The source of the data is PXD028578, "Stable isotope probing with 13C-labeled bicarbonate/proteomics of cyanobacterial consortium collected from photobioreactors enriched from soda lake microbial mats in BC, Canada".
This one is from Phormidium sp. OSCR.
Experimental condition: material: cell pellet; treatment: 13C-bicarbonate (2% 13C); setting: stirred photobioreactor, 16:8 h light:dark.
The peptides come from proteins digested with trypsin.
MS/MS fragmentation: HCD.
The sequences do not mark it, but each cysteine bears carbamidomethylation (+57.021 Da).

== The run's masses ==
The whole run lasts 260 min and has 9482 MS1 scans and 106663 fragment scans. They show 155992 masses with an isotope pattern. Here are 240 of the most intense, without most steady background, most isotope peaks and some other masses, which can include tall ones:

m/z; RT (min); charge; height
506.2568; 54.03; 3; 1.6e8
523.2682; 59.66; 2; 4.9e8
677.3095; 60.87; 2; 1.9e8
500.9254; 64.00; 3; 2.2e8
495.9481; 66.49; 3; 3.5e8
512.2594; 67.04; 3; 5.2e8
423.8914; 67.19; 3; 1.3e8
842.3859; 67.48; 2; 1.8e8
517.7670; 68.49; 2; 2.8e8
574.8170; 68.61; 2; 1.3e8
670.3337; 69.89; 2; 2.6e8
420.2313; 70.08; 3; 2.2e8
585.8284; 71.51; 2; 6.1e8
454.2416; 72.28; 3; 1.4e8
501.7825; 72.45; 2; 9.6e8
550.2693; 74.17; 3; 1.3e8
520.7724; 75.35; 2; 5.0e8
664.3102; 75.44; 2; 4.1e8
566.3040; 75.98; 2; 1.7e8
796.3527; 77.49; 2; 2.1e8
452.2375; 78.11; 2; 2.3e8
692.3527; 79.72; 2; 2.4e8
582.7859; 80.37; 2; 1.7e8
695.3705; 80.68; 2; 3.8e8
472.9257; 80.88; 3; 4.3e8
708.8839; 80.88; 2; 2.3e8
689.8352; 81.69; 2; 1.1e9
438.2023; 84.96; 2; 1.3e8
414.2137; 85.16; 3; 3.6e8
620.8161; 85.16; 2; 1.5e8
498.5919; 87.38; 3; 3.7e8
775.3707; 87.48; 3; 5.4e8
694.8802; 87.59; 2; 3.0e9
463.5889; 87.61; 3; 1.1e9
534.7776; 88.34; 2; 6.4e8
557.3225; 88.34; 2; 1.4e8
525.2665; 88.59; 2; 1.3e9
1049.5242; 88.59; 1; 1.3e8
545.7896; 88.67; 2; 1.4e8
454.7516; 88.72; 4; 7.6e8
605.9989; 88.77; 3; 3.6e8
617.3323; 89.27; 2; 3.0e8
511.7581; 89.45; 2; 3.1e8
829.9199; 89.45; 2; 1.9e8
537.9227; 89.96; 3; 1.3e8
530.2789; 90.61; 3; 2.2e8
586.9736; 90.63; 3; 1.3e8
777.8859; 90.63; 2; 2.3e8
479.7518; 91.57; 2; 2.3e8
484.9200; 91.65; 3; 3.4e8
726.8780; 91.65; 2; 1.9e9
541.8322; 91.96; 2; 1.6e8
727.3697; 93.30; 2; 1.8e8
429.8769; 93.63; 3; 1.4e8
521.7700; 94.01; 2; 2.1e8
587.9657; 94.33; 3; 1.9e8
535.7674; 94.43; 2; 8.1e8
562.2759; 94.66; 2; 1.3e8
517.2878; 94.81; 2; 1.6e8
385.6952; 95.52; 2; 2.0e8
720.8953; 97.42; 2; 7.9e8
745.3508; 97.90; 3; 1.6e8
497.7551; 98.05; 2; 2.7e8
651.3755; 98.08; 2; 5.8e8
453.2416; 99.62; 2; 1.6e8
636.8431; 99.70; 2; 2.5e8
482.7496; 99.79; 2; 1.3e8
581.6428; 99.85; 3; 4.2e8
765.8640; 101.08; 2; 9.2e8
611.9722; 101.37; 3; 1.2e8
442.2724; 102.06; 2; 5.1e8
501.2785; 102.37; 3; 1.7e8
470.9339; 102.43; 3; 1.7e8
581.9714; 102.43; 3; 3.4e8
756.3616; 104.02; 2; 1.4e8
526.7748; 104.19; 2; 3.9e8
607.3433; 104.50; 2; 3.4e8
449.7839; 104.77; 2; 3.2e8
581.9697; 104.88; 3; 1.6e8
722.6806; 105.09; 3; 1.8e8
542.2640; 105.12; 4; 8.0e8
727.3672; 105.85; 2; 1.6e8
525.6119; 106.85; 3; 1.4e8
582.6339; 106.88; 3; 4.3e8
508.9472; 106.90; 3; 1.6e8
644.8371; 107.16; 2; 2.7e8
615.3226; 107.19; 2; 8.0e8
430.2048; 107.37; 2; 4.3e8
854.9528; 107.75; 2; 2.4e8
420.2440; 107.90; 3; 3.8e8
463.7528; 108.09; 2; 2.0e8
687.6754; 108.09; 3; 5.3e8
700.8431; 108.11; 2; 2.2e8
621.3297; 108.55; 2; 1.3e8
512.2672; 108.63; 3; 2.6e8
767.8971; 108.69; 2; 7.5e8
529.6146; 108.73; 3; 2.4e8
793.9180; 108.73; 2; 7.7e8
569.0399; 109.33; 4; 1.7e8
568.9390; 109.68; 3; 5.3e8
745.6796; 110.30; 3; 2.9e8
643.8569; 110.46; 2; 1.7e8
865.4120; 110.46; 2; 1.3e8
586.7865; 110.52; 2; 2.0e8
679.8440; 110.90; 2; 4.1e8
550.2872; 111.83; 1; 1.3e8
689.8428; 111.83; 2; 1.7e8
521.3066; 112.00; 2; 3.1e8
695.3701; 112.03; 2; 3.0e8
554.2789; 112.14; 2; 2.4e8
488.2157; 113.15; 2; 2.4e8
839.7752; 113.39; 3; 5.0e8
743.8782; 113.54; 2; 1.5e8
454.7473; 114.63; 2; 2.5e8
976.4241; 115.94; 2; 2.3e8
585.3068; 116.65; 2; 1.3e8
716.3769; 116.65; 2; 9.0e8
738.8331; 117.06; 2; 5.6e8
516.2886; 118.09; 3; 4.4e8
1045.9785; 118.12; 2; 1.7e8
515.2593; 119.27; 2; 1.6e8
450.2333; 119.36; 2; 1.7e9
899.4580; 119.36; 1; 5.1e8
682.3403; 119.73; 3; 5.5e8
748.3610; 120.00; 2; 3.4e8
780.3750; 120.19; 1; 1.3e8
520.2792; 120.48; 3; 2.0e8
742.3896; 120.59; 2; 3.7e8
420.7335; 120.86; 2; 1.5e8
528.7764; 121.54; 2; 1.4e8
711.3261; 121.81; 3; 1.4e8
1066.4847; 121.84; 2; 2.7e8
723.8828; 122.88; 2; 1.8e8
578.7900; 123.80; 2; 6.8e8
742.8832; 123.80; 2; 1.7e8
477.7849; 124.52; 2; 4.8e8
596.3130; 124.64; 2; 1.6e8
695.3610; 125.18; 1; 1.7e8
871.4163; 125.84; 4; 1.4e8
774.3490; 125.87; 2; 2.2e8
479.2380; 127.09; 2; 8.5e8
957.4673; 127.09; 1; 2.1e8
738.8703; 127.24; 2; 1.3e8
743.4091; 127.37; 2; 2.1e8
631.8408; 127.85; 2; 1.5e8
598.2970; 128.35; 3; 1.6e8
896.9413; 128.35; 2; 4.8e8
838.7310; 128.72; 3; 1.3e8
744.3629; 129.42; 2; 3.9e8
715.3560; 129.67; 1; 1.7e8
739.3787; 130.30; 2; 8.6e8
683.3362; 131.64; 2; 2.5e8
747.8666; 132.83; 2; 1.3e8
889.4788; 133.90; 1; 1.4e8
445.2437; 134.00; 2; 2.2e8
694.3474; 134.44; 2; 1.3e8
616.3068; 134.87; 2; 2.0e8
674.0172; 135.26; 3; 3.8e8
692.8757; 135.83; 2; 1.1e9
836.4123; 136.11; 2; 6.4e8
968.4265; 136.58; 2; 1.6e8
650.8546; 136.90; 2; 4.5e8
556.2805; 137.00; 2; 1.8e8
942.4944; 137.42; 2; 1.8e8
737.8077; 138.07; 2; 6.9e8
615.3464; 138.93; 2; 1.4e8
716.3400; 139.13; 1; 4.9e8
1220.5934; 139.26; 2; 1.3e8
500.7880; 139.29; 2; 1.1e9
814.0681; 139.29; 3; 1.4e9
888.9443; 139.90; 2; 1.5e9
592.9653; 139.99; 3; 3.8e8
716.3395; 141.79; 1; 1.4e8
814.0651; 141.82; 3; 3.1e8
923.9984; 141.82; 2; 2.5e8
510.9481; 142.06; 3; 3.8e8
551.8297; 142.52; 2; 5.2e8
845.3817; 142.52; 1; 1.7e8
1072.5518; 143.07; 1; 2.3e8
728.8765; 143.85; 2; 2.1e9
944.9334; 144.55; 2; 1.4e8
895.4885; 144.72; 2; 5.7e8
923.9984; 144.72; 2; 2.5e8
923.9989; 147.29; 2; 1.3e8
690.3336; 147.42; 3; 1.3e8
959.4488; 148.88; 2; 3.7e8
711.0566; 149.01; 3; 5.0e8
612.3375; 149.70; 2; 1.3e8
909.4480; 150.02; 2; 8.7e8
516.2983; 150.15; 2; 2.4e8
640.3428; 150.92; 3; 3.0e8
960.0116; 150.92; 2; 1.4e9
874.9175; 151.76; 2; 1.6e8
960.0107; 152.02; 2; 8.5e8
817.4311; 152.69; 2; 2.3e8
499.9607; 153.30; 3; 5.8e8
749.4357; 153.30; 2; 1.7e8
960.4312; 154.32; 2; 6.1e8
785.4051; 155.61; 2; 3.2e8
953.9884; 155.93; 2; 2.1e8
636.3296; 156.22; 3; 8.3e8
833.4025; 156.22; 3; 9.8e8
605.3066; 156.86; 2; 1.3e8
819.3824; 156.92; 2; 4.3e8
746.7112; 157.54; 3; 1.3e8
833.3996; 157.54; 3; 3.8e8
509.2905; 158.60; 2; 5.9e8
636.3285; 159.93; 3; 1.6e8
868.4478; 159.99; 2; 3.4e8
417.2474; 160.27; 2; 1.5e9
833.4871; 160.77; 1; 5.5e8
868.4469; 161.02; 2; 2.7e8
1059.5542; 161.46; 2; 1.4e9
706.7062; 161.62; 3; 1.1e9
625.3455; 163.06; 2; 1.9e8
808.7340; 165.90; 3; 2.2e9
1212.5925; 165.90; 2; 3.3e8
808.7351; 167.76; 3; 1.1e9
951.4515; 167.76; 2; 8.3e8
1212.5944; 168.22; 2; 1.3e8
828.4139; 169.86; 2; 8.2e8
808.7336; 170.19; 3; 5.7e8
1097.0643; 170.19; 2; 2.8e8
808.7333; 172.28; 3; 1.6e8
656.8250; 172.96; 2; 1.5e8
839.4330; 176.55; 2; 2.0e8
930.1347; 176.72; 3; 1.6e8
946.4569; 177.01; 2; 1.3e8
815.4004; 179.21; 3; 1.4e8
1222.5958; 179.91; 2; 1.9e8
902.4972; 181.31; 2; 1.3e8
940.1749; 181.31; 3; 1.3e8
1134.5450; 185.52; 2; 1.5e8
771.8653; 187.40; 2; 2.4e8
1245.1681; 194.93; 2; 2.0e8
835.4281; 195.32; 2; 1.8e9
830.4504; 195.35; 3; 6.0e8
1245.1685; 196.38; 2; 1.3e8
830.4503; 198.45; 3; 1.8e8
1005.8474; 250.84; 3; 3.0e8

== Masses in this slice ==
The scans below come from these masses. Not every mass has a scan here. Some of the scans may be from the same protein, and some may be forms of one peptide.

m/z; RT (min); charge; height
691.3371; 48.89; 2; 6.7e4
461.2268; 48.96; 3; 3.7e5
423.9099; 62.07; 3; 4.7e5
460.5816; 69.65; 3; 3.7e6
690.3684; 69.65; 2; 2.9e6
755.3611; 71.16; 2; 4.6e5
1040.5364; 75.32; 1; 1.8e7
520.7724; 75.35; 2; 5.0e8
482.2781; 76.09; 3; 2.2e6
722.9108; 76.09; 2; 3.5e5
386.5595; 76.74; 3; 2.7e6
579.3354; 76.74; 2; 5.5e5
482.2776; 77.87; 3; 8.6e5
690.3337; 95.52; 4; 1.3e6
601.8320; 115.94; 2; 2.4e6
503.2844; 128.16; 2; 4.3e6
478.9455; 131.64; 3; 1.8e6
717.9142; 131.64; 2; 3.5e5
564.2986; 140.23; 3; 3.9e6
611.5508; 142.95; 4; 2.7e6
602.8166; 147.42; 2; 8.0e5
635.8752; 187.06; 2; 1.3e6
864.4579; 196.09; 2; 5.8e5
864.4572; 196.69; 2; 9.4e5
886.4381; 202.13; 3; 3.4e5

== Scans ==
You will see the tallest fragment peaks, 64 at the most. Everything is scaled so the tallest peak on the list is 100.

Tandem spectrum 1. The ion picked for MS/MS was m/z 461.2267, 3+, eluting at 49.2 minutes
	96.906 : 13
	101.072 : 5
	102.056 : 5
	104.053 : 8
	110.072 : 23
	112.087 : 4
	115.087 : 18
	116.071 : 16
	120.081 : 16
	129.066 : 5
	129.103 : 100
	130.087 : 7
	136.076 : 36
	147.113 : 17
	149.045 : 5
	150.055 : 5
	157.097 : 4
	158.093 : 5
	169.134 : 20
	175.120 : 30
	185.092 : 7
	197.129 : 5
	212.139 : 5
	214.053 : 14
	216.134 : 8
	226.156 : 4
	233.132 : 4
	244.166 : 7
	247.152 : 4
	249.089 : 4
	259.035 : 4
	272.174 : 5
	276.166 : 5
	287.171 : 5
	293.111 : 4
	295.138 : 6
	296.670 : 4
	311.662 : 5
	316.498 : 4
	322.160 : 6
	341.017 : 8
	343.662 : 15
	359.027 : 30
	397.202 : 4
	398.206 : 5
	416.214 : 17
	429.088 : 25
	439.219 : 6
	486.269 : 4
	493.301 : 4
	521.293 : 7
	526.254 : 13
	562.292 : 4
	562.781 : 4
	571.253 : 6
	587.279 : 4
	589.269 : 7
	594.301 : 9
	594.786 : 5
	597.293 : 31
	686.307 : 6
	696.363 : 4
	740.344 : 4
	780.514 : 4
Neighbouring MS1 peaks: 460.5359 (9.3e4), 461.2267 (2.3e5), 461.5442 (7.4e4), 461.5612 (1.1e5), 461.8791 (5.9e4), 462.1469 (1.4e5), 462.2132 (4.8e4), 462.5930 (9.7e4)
Peak annotations: [(102.056, "Imm-E"), (104.053, "Imm-M"), (136.076, "Imm-Y"), (185.092, "b2-CH4SO+"), (249.089, "b2+"), (287.171, "int(ASK)"), (293.111, "y2-H2O+"), (295.138, "b5++"), (343.662, "b6++"), (397.202, "y7++"), (416.214, "int(ASKE)"), (439.219, "y3+"), (526.254, "y4+"), (571.253, "b5-H2O+"), (589.269, "b5+"), (597.293, "y5+"), (686.307, "b6+"), (696.363, "y6+")]
Assignment: TM(ox)KPDPVASKEY, very high

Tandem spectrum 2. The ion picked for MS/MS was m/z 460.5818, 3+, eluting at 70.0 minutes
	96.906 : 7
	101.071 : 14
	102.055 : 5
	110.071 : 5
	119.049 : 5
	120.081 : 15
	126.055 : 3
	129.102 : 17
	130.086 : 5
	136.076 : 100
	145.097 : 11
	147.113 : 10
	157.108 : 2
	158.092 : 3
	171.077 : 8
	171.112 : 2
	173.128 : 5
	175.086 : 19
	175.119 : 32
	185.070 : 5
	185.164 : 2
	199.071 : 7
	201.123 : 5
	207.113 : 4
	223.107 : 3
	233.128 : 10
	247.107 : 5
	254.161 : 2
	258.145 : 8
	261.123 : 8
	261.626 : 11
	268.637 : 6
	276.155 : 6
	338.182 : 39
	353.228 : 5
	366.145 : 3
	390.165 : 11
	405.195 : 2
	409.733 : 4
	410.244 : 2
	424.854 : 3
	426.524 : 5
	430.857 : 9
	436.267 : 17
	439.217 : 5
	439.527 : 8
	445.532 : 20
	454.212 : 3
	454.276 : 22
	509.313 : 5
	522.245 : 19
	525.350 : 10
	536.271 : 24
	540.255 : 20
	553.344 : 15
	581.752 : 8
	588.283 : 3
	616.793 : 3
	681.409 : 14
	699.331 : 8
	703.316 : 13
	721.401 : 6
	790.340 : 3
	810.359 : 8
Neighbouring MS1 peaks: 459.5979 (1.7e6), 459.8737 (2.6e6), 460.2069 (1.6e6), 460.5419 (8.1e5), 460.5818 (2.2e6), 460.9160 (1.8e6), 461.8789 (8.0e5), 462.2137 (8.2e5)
Peak annotations: [(101.071, "Imm-Q"), (102.055, "Imm-E"), (129.102, "y1-H2O+"), (130.086, "y1-NH3+"), (136.076, "Imm-Y"), (147.113, "y1+"), (254.161, "b2+"), (258.145, "y2-H2O+"), (268.637, "y4++"), (276.155, "y2+"), (353.228, "b3+"), (390.165, "int(PYE)"), (405.195, "y6-H2O++"), (436.267, "b4-H2O+"), (439.217, "y3+"), (454.276, "b4+"), (525.350, "a5+"), (536.271, "y4+"), (553.344, "b5+"), (681.409, "b6+"), (699.331, "y5+"), (810.359, "y6-NH3+")]
Assignment: RPVTVQYPYEK, very high

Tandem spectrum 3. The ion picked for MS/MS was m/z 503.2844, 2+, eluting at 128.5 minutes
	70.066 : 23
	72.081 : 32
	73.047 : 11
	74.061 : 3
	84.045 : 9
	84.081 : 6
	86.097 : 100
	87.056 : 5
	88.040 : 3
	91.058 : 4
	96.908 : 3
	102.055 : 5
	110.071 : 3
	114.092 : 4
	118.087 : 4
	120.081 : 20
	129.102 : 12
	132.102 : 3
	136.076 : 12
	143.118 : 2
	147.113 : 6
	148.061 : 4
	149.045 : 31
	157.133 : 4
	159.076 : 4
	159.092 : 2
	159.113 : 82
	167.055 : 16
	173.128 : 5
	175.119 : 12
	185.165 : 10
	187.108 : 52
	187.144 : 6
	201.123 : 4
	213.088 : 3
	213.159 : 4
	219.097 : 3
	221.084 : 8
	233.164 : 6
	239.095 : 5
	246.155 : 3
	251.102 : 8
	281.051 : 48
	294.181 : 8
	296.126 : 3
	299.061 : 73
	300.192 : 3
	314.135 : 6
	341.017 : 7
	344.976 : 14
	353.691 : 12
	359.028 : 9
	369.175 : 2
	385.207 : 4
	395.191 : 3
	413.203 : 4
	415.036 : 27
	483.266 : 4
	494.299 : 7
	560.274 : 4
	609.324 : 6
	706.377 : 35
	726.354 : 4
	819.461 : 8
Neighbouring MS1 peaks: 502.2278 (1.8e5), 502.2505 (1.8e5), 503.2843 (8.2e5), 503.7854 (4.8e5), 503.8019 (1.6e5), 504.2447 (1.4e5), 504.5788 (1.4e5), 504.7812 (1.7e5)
Peak annotations: [(70.066, "Imm-P"), (72.081, "Imm-V"), (74.061, "Imm-T"), (84.081, "Imm-K-NH3"), (86.097, "Imm-L/I"), (88.040, "Imm-D"), (120.081, "Imm-F"), (129.102, "y1-H2O+"), (147.113, "y1+"), (159.113, "a2+"), (173.128, "int(TV-CO)"), (185.165, "int(VL-CO)"), (187.108, "b2+"), (201.123, "int(TV)"), (213.088, "int(PD)"), (213.159, "int(VL)"), (294.181, "y2+"), (296.126, "int(PDT-H2O)"), (300.192, "b3+"), (314.135, "int(PDT)"), (353.691, "y6++"), (413.203, "int(PDTV)"), (494.299, "y4+"), (560.274, "int(PDTVF)"), (609.324, "y5+"), (706.377, "y6+"), (819.461, "y7+")]
Assignment: SVLPDTVFK, very high

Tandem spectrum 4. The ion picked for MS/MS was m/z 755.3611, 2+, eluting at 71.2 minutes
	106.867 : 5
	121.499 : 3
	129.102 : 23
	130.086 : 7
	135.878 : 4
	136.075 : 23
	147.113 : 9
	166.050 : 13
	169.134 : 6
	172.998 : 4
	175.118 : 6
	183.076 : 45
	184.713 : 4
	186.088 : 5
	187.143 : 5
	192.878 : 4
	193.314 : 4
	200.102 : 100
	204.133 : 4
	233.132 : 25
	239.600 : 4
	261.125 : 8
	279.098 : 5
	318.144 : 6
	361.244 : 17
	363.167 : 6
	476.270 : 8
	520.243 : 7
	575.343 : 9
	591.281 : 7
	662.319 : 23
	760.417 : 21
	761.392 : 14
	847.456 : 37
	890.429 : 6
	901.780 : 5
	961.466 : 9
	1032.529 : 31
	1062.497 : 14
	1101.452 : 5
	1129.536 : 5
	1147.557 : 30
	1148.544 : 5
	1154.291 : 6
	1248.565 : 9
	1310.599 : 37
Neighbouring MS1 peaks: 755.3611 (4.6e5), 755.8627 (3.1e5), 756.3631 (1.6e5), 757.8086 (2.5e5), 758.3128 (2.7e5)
Peak annotations: no assignments
Assignment: none found

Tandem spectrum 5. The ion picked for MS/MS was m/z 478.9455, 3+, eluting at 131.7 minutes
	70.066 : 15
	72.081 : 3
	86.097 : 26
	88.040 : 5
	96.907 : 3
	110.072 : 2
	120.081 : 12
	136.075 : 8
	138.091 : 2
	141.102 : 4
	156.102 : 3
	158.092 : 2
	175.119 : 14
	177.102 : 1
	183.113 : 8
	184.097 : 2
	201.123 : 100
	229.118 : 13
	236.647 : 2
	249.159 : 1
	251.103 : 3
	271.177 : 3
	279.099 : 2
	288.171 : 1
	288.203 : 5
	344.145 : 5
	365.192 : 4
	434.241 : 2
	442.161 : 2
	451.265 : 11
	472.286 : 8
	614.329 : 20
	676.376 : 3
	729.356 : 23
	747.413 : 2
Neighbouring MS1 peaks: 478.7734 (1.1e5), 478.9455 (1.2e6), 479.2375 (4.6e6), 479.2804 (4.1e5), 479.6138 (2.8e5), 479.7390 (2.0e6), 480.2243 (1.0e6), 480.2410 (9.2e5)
Peak annotations: [(70.066, "Imm-P"), (72.081, "Imm-V"), (86.097, "Imm-L/I"), (110.072, "Imm-H"), (120.081, "Imm-F"), (158.092, "y1-NH3+"), (175.119, "y1+"), (236.647, "y4++"), (288.171, "b5++"), (365.192, "b3+"), (472.286, "y4+"), (676.376, "y6+"), (747.413, "y7+")]
Assignment: HQVIPIAGFPVTR, very high
Likely co-fragmented peptide: DLDYYLR (2+), giving b2+ 229.118, y2+ 288.203, b3+ 344.145, y3+ 451.265, y4+ 614.329, y5+ 729.356

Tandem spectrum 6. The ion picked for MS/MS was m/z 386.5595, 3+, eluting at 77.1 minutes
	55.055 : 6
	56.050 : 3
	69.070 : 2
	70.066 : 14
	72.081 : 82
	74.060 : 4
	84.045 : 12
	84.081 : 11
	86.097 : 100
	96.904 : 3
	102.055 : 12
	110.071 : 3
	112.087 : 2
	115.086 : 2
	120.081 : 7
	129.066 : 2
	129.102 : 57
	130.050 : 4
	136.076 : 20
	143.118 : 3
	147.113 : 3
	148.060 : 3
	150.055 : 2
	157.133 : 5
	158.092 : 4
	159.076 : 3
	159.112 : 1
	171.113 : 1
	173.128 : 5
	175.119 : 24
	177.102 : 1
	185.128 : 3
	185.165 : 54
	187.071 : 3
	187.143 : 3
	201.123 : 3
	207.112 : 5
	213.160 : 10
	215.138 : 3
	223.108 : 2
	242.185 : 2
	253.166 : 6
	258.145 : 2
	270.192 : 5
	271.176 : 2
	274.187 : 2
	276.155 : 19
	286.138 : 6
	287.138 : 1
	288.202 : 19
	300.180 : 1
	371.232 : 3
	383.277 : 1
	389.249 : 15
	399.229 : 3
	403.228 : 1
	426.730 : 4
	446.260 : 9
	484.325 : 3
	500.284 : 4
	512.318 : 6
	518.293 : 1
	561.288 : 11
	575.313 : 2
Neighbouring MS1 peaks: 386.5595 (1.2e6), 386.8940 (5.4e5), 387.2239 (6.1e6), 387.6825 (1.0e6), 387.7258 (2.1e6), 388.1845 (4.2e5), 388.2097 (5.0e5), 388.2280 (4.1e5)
Peak annotations: [(74.060, "Imm-T"), (84.045, "Imm-E-H2O"), (86.097, "Imm-L/I"), (102.055, "Imm-E"), (112.087, "Imm-R-NH3"), (158.092, "y1-NH3+"), (175.119, "y1+"), (253.166, "b2-NH3+"), (270.192, "b2+"), (271.176, "y2-NH3+"), (288.202, "y2+"), (383.277, "b3+"), (389.249, "y3+"), (426.730, "b8-H2O++"), (484.325, "a4+"), (500.284, "y4-H2O+"), (512.318, "b4+"), (518.293, "y4+"), (575.313, "y5+")]
Assignment: IRLEAGETLR, very high

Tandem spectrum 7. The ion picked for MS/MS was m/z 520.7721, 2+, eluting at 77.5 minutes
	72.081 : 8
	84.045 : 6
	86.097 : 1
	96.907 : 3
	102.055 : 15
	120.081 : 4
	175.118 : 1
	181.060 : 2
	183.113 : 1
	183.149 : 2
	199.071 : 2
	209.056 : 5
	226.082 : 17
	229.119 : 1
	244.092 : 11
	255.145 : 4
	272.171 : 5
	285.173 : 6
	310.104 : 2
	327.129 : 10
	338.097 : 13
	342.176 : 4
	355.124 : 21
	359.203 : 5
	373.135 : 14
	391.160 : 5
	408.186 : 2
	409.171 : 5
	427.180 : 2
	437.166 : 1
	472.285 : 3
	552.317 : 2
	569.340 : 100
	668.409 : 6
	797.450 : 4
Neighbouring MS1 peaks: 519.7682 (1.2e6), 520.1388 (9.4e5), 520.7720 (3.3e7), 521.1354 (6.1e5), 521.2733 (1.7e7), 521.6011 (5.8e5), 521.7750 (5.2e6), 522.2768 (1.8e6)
Peak annotations: [(84.045, "Imm-E-H2O"), (86.097, "Imm-L/I"), (102.055, "Imm-E"), (175.118, "y1+"), (226.082, "int(NE-H2O)"), (244.092, "int(NE)"), (255.145, "y2-NH3+"), (272.171, "y2+"), (285.173, "y5++"), (342.176, "y3-NH3+"), (359.203, "y3+"), (472.285, "y4+"), (552.317, "y5-NH3+"), (569.340, "y5+")]
Assignment: DNEIPISPR, very high

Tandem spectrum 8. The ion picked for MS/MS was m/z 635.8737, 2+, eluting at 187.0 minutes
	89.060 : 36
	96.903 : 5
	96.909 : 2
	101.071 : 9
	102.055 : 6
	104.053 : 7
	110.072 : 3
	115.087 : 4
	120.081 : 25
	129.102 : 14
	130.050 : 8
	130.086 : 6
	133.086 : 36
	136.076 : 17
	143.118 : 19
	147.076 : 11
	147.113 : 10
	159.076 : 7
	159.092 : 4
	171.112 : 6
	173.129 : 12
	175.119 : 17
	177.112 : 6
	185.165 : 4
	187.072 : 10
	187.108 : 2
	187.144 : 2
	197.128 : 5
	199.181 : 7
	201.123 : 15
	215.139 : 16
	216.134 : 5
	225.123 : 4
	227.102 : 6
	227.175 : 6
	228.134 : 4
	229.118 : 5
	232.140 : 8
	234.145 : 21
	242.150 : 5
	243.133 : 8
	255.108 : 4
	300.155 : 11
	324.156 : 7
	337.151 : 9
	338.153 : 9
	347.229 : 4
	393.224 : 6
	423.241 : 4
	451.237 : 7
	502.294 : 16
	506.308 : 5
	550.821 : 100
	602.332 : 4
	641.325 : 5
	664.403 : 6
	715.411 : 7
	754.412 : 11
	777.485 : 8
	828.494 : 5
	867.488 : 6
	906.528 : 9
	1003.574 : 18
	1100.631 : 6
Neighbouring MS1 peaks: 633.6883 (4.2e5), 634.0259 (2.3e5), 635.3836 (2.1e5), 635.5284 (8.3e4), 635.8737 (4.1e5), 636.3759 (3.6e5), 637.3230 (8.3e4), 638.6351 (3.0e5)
Peak annotations: [(102.055, "Imm-E"), (120.081, "Imm-F"), (129.102, "y1-H2O+"), (130.086, "y1-NH3+"), (143.118, "a2+"), (147.113, "y1+"), (171.112, "b2+"), (216.134, "y2-H2O+"), (234.145, "y2+"), (300.155, "int(ELG)"), (324.156, "int(PPE)"), (347.229, "y3+"), (502.294, "y9++"), (550.821, "y10++"), (641.325, "int(PPELGF)"), (664.403, "y6+"), (777.485, "y7+"), (906.528, "y8+"), (1003.574, "y9+"), (1100.631, "y10+")]
Assignment: GLPPELGFLISK, very high

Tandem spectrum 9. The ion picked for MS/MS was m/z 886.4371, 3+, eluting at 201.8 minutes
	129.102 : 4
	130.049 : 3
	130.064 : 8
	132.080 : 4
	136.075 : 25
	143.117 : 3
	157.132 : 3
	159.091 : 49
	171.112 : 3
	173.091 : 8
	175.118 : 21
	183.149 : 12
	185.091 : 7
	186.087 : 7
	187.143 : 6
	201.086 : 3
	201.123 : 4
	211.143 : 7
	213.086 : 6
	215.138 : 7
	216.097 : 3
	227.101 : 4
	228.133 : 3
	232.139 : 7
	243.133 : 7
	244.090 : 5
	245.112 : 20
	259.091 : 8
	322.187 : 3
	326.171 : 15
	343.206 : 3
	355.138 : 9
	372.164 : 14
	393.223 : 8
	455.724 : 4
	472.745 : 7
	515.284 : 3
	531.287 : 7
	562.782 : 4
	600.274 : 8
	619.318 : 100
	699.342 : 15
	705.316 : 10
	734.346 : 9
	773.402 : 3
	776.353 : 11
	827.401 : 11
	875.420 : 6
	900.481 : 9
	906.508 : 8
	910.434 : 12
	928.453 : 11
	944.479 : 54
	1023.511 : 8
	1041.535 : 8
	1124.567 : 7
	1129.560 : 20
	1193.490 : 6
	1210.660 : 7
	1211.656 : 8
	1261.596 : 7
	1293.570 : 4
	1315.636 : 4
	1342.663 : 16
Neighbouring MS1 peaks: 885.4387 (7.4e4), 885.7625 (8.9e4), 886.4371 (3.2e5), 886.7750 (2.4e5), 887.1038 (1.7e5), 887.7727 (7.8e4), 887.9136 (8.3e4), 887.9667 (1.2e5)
Peak annotations: [(136.075, "Imm-Y"), (159.091, "Imm-W"), (173.091, "int(TA)"), (175.118, "y1+"), (183.149, "int(PL-CO)"), (185.091, "int(DP-CO)"), (186.087, "int(GQ)"), (187.143, "int(TI-CO)"), (201.086, "int(AE)"), (211.143, "int(PL)"), (213.086, "int(DP)"), (215.138, "int(TI)"), (227.101, "int(PE)"), (228.133, "int(VQ)"), (322.187, "y2+"), (326.171, "int(PLD)"), (372.164, "b3+"), (393.223, "y3+"), (455.724, "b8-H2O++"), (472.745, "y8++"), (562.782, "b10-H2O++"), (600.274, "b5+"), (619.318, "y5+"), (699.342, "b6+"), (734.346, "y6+"), (827.401, "b7+"), (910.434, "b8-H2O+"), (928.453, "b8+"), (944.479, "y8+"), (1023.511, "b9-H2O+"), (1041.535, "b9+"), (1124.567, "b10-H2O+"), (1129.560, "y10+"), (1315.636, "y11+"), (1342.663, "b12+")]
Assignment: AYHLDVQTITAEWGQPLDPEAFR, very high

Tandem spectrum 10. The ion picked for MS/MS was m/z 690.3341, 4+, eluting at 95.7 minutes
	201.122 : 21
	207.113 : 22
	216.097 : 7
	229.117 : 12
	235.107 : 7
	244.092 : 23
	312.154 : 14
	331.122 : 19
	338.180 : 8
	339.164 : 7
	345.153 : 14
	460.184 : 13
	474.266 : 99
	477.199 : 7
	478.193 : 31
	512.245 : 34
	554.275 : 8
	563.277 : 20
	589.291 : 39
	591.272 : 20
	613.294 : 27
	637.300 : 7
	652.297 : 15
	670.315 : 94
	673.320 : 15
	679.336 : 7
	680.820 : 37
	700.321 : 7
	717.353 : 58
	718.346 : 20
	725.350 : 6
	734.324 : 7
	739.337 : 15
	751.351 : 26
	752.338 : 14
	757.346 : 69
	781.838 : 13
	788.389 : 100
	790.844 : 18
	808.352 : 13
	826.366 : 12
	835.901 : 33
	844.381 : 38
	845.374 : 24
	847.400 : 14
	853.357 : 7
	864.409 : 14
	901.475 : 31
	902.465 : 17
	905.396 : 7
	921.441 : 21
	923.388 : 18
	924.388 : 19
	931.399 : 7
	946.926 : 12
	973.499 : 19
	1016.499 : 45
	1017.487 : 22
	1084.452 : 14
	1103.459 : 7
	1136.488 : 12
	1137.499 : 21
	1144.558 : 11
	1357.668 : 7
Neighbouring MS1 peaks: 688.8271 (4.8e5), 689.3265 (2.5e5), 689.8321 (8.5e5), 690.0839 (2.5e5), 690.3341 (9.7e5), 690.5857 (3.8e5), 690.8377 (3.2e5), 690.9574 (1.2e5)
Peak annotations: [(201.122, "b2+"), (312.154, "b3-H2O+"), (338.180, "y2+"), (477.199, "b4+"), (512.245, "y4+"), (613.294, "y5+"), (652.297, "y6-H2O+"), (670.315, "y6+"), (679.336, "b12++"), (700.321, "y15++"), (739.337, "y7-H2O+"), (757.346, "y7+"), (826.366, "y8-H2O+"), (844.381, "y8+"), (931.399, "y9+"), (973.499, "b8+"), (1084.452, "y12-H2O+"), (1357.668, "b12+")]
Assignment: VTEM(ox)IVQRPGETPSLGGGSSSGTSSYR with an M+2 precursor, high

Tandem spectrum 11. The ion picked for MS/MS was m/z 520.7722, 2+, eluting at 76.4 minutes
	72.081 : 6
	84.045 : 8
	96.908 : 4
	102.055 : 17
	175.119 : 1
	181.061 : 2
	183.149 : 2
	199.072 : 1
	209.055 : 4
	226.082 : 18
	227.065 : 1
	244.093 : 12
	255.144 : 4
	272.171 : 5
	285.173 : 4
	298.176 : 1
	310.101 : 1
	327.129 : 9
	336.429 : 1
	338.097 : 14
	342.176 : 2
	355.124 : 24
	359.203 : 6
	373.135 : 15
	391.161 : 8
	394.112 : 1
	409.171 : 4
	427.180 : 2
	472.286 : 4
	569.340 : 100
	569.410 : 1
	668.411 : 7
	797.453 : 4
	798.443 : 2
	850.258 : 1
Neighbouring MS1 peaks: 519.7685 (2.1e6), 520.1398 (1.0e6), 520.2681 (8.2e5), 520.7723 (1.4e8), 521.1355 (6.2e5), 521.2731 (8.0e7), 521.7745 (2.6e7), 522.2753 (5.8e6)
The same precursor as scan 7. Recurring here: that scan's y1+, y2+, y3+, y4+, y5+ and y5++.
Peak annotations: [(84.045, "Imm-E-H2O"), (102.055, "Imm-E"), (175.119, "y1+"), (226.082, "int(NE-H2O)"), (244.093, "int(NE)"), (255.144, "y2-NH3+"), (272.171, "y2+"), (285.173, "y5++"), (298.176, "int(PIS)"), (342.176, "y3-NH3+"), (359.203, "y3+"), (472.286, "y4+"), (569.340, "y5+")]
Assignment: DNEIPISPR, very high

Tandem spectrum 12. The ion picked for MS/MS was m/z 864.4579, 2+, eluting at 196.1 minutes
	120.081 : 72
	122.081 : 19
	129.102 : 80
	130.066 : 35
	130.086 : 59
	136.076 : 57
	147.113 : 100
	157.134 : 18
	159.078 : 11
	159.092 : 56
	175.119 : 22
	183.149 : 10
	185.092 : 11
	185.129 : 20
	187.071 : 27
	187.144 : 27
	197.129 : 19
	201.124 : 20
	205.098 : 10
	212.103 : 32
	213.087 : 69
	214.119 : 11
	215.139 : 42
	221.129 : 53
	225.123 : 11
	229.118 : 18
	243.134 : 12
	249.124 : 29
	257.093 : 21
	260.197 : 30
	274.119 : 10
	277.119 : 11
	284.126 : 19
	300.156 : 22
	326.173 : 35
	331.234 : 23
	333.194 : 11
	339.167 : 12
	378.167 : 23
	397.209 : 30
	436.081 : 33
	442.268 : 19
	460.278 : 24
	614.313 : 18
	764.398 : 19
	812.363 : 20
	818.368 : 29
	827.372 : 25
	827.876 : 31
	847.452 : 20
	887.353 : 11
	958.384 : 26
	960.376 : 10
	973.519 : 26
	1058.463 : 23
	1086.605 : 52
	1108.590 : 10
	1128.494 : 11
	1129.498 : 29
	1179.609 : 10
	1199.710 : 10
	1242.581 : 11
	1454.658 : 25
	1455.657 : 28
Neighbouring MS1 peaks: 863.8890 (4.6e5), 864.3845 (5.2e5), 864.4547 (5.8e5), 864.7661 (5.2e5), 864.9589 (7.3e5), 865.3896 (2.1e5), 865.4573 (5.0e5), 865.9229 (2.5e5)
Peak annotations: [(129.102, "a2+"), (130.086, "y1-NH3+"), (147.113, "y1+"), (214.119, "b3+"), (973.519, "y8+"), (1086.605, "y9+")]
Assignment: GVGEDAIIEDLEVLQK, low

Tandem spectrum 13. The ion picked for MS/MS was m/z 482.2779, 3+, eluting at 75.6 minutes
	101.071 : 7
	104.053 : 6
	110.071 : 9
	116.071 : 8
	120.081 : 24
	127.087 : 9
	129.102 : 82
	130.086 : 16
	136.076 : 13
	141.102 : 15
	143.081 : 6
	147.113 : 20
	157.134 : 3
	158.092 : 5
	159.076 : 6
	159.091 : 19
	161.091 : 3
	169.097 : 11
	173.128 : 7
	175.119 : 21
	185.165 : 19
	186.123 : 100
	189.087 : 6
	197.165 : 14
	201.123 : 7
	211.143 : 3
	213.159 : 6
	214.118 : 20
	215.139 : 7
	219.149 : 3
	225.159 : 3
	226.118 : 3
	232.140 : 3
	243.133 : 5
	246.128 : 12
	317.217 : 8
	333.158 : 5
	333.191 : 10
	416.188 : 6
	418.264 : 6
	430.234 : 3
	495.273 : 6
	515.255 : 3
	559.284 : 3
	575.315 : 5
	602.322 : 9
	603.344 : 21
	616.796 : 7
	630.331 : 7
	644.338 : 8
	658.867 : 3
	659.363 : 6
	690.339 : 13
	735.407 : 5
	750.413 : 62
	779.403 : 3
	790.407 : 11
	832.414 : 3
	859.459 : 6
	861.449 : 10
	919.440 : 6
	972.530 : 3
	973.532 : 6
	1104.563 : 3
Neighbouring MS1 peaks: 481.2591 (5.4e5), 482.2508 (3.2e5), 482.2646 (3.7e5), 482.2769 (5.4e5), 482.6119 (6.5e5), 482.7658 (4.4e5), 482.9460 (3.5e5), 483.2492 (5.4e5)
Peak annotations: [(101.071, "Imm-Q"), (129.102, "y1-H2O+"), (130.086, "y1-NH3+"), (147.113, "y1+"), (159.091, "Imm-W"), (225.159, "b2-NH3+"), (333.191, "y2+"), (495.273, "y8++"), (575.315, "y4+"), (602.322, "y10++"), (658.867, "y11++"), (790.407, "y6+"), (861.449, "y7+"), (1104.563, "y9+")]
Assignment: KIVDKASQELWK, very high

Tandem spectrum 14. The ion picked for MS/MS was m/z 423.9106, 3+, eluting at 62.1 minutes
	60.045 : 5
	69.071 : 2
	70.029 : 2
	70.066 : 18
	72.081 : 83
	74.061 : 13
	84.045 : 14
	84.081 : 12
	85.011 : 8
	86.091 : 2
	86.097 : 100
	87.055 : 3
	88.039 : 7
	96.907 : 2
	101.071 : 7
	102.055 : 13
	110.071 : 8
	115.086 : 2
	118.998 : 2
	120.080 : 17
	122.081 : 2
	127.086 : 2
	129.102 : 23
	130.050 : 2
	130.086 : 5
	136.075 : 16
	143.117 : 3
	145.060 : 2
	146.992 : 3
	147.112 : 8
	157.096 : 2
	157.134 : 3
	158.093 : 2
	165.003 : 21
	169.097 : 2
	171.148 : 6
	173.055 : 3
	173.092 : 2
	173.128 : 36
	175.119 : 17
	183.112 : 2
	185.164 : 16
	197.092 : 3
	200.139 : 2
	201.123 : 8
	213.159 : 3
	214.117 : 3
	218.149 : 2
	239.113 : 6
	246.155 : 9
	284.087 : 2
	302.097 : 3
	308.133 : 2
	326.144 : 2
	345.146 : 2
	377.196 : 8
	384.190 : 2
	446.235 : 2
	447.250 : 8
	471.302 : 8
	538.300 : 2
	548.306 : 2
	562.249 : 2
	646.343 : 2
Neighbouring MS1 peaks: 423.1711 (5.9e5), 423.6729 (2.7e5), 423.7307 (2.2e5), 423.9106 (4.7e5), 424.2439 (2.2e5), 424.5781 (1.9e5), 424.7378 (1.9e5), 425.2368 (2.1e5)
Peak annotations: [(60.045, "Imm-S"), (72.081, "Imm-V"), (74.061, "y1++"), (84.081, "Imm-K-NH3"), (86.097, "Imm-L/I"), (110.071, "Imm-H"), (129.102, "y1-H2O+"), (130.086, "y1-NH3+"), (147.112, "y1+"), (173.092, "int(AT)"), (185.164, "int(IV-CO)"), (200.139, "y2-H2O+"), (201.123, "y2-NH3+"), (213.159, "int(IV)"), (218.149, "y2+"), (239.113, "b2+"), (308.133, "b3-H2O+"), (326.144, "b3+"), (447.250, "y5+"), (538.300, "b5+"), (548.306, "y6+")]
Assignment: THSIVIATGATAK, very high

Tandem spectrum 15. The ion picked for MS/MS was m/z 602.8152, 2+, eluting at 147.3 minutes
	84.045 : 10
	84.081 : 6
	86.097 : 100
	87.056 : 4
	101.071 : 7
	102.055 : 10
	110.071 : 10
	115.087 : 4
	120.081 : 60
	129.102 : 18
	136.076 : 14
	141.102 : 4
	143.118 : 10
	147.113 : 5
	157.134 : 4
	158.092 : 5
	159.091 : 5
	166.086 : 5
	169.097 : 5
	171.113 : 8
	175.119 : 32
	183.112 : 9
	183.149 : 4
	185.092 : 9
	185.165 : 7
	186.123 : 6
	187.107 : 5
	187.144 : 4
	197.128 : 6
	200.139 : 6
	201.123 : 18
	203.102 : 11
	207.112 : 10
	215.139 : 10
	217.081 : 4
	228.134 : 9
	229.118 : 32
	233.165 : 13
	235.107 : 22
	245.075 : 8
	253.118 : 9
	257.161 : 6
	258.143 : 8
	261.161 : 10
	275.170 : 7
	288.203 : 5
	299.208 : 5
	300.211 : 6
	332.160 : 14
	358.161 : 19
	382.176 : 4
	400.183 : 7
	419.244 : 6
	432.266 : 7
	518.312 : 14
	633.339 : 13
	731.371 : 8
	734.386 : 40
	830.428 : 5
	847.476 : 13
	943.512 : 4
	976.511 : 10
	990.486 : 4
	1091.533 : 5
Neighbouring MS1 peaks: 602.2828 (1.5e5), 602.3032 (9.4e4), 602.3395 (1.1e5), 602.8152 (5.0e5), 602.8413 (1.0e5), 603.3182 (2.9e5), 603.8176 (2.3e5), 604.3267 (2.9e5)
Peak annotations: [(84.045, "Imm-E-H2O"), (86.097, "Imm-L/I"), (102.055, "Imm-E"), (158.092, "y1-NH3+"), (175.119, "y1+"), (187.144, "int(IT-CO)"), (197.128, "int(IT-H2O)"), (201.123, "a2+"), (215.139, "int(IT)"), (217.081, "int(TD)"), (229.118, "b2+"), (245.075, "int(DE)"), (288.203, "y2+"), (358.161, "b3+"), (419.244, "y3+"), (518.312, "y4+"), (633.339, "y5+"), (734.386, "y6+"), (847.476, "y7+"), (976.511, "y8+"), (1091.533, "y9+")]
Assignment: LDEITDVMLR, very high

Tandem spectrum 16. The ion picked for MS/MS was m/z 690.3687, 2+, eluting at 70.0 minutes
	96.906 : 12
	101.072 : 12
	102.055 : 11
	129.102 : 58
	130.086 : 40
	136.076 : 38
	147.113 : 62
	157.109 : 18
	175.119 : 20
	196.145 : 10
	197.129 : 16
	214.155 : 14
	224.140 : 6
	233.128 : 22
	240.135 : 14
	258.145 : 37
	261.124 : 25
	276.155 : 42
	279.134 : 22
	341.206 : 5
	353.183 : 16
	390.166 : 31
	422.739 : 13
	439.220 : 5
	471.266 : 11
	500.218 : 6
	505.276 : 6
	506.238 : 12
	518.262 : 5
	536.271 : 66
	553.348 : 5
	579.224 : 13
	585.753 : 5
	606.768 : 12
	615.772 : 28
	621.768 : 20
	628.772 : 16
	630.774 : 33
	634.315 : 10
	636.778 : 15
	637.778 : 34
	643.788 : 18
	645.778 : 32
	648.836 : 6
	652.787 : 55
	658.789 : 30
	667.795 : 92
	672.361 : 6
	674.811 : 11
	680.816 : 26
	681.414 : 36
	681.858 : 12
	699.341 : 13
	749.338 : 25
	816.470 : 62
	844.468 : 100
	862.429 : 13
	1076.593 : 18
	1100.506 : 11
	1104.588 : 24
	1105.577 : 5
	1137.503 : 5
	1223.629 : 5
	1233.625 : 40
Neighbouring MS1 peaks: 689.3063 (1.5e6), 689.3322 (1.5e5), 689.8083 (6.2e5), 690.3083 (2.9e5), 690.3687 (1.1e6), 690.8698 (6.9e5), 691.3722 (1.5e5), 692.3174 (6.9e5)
The same neutral mass as scan 2, at another charge and at about the same time. Recurring here: that scan's b5+, b6+, y1+, y2+, y3+, y4+ and y5+.
Peak annotations: [(101.072, "Imm-Q"), (102.055, "Imm-E"), (129.102, "y1-H2O+"), (130.086, "y1-NH3+"), (136.076, "Imm-Y"), (147.113, "y1+"), (258.145, "y2-H2O+"), (276.155, "y2+"), (341.206, "b6++"), (390.166, "int(PYE)"), (422.739, "b7++"), (439.220, "y3+"), (471.266, "b8++"), (518.262, "y4-H2O+"), (536.271, "y4+"), (553.348, "b5+"), (681.414, "b6+"), (681.858, "parent-NH3++"), (699.341, "y5+"), (816.470, "a7+"), (844.468, "b7+"), (1076.593, "a9+"), (1104.588, "b9+"), (1223.629, "y10+"), (1233.625, "b10+")]
Assignment: RPVTVQYPYEK, very high

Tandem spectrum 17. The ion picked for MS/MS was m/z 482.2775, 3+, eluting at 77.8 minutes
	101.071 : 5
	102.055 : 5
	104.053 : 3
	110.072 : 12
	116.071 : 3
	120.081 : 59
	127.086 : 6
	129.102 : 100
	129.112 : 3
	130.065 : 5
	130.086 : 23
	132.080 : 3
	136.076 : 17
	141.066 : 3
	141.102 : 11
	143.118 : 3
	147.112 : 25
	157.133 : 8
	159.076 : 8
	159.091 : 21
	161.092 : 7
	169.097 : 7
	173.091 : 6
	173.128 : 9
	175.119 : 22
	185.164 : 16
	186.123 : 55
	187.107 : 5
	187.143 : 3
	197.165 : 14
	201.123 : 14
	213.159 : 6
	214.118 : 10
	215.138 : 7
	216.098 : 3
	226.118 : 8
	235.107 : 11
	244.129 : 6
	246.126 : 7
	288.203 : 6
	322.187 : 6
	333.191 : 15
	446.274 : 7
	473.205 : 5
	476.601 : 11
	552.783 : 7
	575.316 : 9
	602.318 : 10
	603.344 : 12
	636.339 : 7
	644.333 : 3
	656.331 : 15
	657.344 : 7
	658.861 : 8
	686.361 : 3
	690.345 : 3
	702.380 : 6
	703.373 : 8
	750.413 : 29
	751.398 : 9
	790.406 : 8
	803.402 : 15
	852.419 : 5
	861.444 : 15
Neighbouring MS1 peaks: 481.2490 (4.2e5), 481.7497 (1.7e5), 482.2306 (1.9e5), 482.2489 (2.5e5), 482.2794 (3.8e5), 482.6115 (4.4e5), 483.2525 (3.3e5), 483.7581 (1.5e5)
Same precursor as scan 13, but 2 min later. Shared peaks include that scan's y1+, y2+, y4+, y6+, y7+, y10++ and y11++.
Peak annotations: [(101.071, "Imm-Q"), (102.055, "Imm-E"), (129.102, "y1-H2O+"), (130.086, "y1-NH3+"), (147.112, "y1+"), (159.091, "Imm-W"), (333.191, "y2+"), (446.274, "y3+"), (476.601, "parent-NH3+++"), (552.783, "y9++"), (575.316, "y4+"), (602.318, "y10++"), (658.861, "y11++"), (703.373, "y5+"), (790.406, "y6+"), (861.444, "y7+")]
Assignment: KIVDKASQELWK, very high

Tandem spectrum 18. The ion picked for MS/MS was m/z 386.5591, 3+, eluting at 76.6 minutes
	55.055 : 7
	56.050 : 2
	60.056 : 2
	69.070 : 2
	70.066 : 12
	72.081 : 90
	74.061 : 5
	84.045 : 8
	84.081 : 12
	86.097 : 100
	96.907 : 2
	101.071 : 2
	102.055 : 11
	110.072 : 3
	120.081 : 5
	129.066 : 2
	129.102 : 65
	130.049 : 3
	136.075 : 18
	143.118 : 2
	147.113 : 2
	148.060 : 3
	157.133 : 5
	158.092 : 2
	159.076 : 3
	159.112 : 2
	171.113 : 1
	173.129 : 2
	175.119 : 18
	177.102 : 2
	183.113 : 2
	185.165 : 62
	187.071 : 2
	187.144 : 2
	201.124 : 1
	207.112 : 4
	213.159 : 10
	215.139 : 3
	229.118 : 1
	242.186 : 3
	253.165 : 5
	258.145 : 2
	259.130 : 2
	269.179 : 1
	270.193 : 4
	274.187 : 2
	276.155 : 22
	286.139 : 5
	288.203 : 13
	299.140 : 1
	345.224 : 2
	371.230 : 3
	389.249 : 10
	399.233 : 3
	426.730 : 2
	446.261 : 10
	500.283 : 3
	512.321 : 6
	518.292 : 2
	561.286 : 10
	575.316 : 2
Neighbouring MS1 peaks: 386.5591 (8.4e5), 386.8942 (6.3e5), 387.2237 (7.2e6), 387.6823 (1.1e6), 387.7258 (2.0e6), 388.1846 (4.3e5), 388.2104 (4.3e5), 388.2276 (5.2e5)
The same precursor as scan 6. Recurring here: that scan's b2+, b4+, y1+, y2+, y3+, y4+ and y5+.
Peak annotations: [(74.061, "Imm-T"), (84.045, "Imm-E-H2O"), (86.097, "Imm-L/I"), (102.055, "Imm-E"), (158.092, "y1-NH3+"), (175.119, "y1+"), (253.165, "b2-NH3+"), (270.193, "b2+"), (288.203, "y2+"), (389.249, "y3+"), (399.233, "int(RLE)"), (426.730, "b8-H2O++"), (500.283, "y4-H2O+"), (512.321, "b4+"), (518.292, "y4+"), (575.316, "y5+")]
Assignment: IRLEAGETLR, very high

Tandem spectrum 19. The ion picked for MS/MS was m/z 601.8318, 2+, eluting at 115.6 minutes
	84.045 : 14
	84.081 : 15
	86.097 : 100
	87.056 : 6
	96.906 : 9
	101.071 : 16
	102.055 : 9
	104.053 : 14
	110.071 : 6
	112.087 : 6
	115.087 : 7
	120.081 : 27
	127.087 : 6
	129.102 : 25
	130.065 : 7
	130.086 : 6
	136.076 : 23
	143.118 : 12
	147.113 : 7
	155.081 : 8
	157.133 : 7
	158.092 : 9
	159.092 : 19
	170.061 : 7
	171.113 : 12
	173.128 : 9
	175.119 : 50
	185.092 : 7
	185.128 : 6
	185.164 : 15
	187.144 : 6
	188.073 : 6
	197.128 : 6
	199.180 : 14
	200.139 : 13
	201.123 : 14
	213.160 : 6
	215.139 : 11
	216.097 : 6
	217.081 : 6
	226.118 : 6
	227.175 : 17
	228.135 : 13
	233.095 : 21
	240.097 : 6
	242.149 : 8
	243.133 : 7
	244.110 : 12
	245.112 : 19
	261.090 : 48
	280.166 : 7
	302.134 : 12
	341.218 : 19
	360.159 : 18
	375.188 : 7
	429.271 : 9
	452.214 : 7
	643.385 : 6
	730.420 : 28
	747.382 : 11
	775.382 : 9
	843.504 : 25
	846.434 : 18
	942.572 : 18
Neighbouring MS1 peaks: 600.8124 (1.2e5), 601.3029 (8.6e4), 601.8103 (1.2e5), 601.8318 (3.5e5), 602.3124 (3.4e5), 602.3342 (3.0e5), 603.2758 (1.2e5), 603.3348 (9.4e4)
Peak annotations: [(84.045, "Imm-E-H2O"), (86.097, "Imm-L/I"), (101.071, "Imm-Q"), (102.055, "Imm-E"), (104.053, "Imm-M"), (112.087, "Imm-R-NH3"), (158.092, "y1-NH3+"), (175.119, "y1+"), (233.095, "a2+"), (261.090, "b2+"), (341.218, "int(QLV)"), (360.159, "b3+"), (643.385, "y5+"), (730.420, "y6+"), (843.504, "y7+"), (942.572, "y8+")]
Assignment: MEVLSQQLVR, very high

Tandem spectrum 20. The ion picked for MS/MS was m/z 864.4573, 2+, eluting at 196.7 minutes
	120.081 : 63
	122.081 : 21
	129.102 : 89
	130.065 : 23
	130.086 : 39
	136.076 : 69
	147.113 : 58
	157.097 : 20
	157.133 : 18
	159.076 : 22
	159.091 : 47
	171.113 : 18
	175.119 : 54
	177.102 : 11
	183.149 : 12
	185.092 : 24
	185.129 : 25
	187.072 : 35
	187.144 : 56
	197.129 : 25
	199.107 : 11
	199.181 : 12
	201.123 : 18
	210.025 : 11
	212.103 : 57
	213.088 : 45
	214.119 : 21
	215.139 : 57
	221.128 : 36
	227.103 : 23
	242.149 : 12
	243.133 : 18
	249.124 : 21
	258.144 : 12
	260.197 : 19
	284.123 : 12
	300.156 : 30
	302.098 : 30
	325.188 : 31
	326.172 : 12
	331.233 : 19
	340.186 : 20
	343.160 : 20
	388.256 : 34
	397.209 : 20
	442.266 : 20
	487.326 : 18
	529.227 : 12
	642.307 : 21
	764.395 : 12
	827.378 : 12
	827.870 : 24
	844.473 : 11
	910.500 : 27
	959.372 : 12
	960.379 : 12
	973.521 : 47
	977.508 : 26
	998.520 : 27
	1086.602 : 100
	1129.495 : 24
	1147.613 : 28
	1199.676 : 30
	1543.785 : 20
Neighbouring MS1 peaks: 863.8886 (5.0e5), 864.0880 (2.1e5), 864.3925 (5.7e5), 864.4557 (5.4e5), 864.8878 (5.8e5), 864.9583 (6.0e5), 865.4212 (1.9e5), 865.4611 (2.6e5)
Peak annotations: [(129.102, "a2+"), (130.086, "y1-NH3+"), (147.113, "y1+"), (157.097, "b2+"), (214.119, "b3+"), (258.144, "y2-NH3+"), (300.156, "int(DAI)"), (302.098, "int(GED)"), (343.160, "b4+"), (388.256, "y3+"), (487.326, "y4+"), (529.227, "b6+"), (642.307, "b7+"), (844.473, "y7+"), (973.521, "y8+"), (1086.602, "y9+"), (1199.676, "y10+")]
Assignment: GVGEDAIIEDLEVLQK, very high

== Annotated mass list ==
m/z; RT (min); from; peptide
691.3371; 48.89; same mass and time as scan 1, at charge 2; TM(ox)KPDPVASKEY
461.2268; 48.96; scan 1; TM(ox)KPDPVASKEY
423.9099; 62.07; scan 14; THSIVIATGATAK
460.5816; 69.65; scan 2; RPVTVQYPYEK
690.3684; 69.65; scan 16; RPVTVQYPYEK
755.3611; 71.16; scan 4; unknown
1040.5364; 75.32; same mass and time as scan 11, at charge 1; DNEIPISPR
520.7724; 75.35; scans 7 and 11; DNEIPISPR
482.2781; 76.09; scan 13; KIVDKASQELWK
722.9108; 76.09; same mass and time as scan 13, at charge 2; KIVDKASQELWK
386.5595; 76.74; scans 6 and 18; IRLEAGETLR
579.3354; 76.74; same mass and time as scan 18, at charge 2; IRLEAGETLR
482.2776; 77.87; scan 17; KIVDKASQELWK
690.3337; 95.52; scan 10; VTEM(ox)IVQRPGETPSLGGGSSSGTSSYR with an M+2 precursor
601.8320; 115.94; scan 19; MEVLSQQLVR
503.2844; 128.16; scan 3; SVLPDTVFK
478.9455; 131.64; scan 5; HQVIPIAGFPVTR
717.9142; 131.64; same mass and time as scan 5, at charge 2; HQVIPIAGFPVTR
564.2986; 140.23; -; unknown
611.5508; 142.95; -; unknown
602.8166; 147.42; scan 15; LDEITDVMLR
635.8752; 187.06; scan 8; GLPPELGFLISK
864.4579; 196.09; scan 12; GVGEDAIIEDLEVLQK (uncertain)
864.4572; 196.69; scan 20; GVGEDAIIEDLEVLQK
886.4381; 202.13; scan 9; AYHLDVQTITAEWGQPLDPEAFR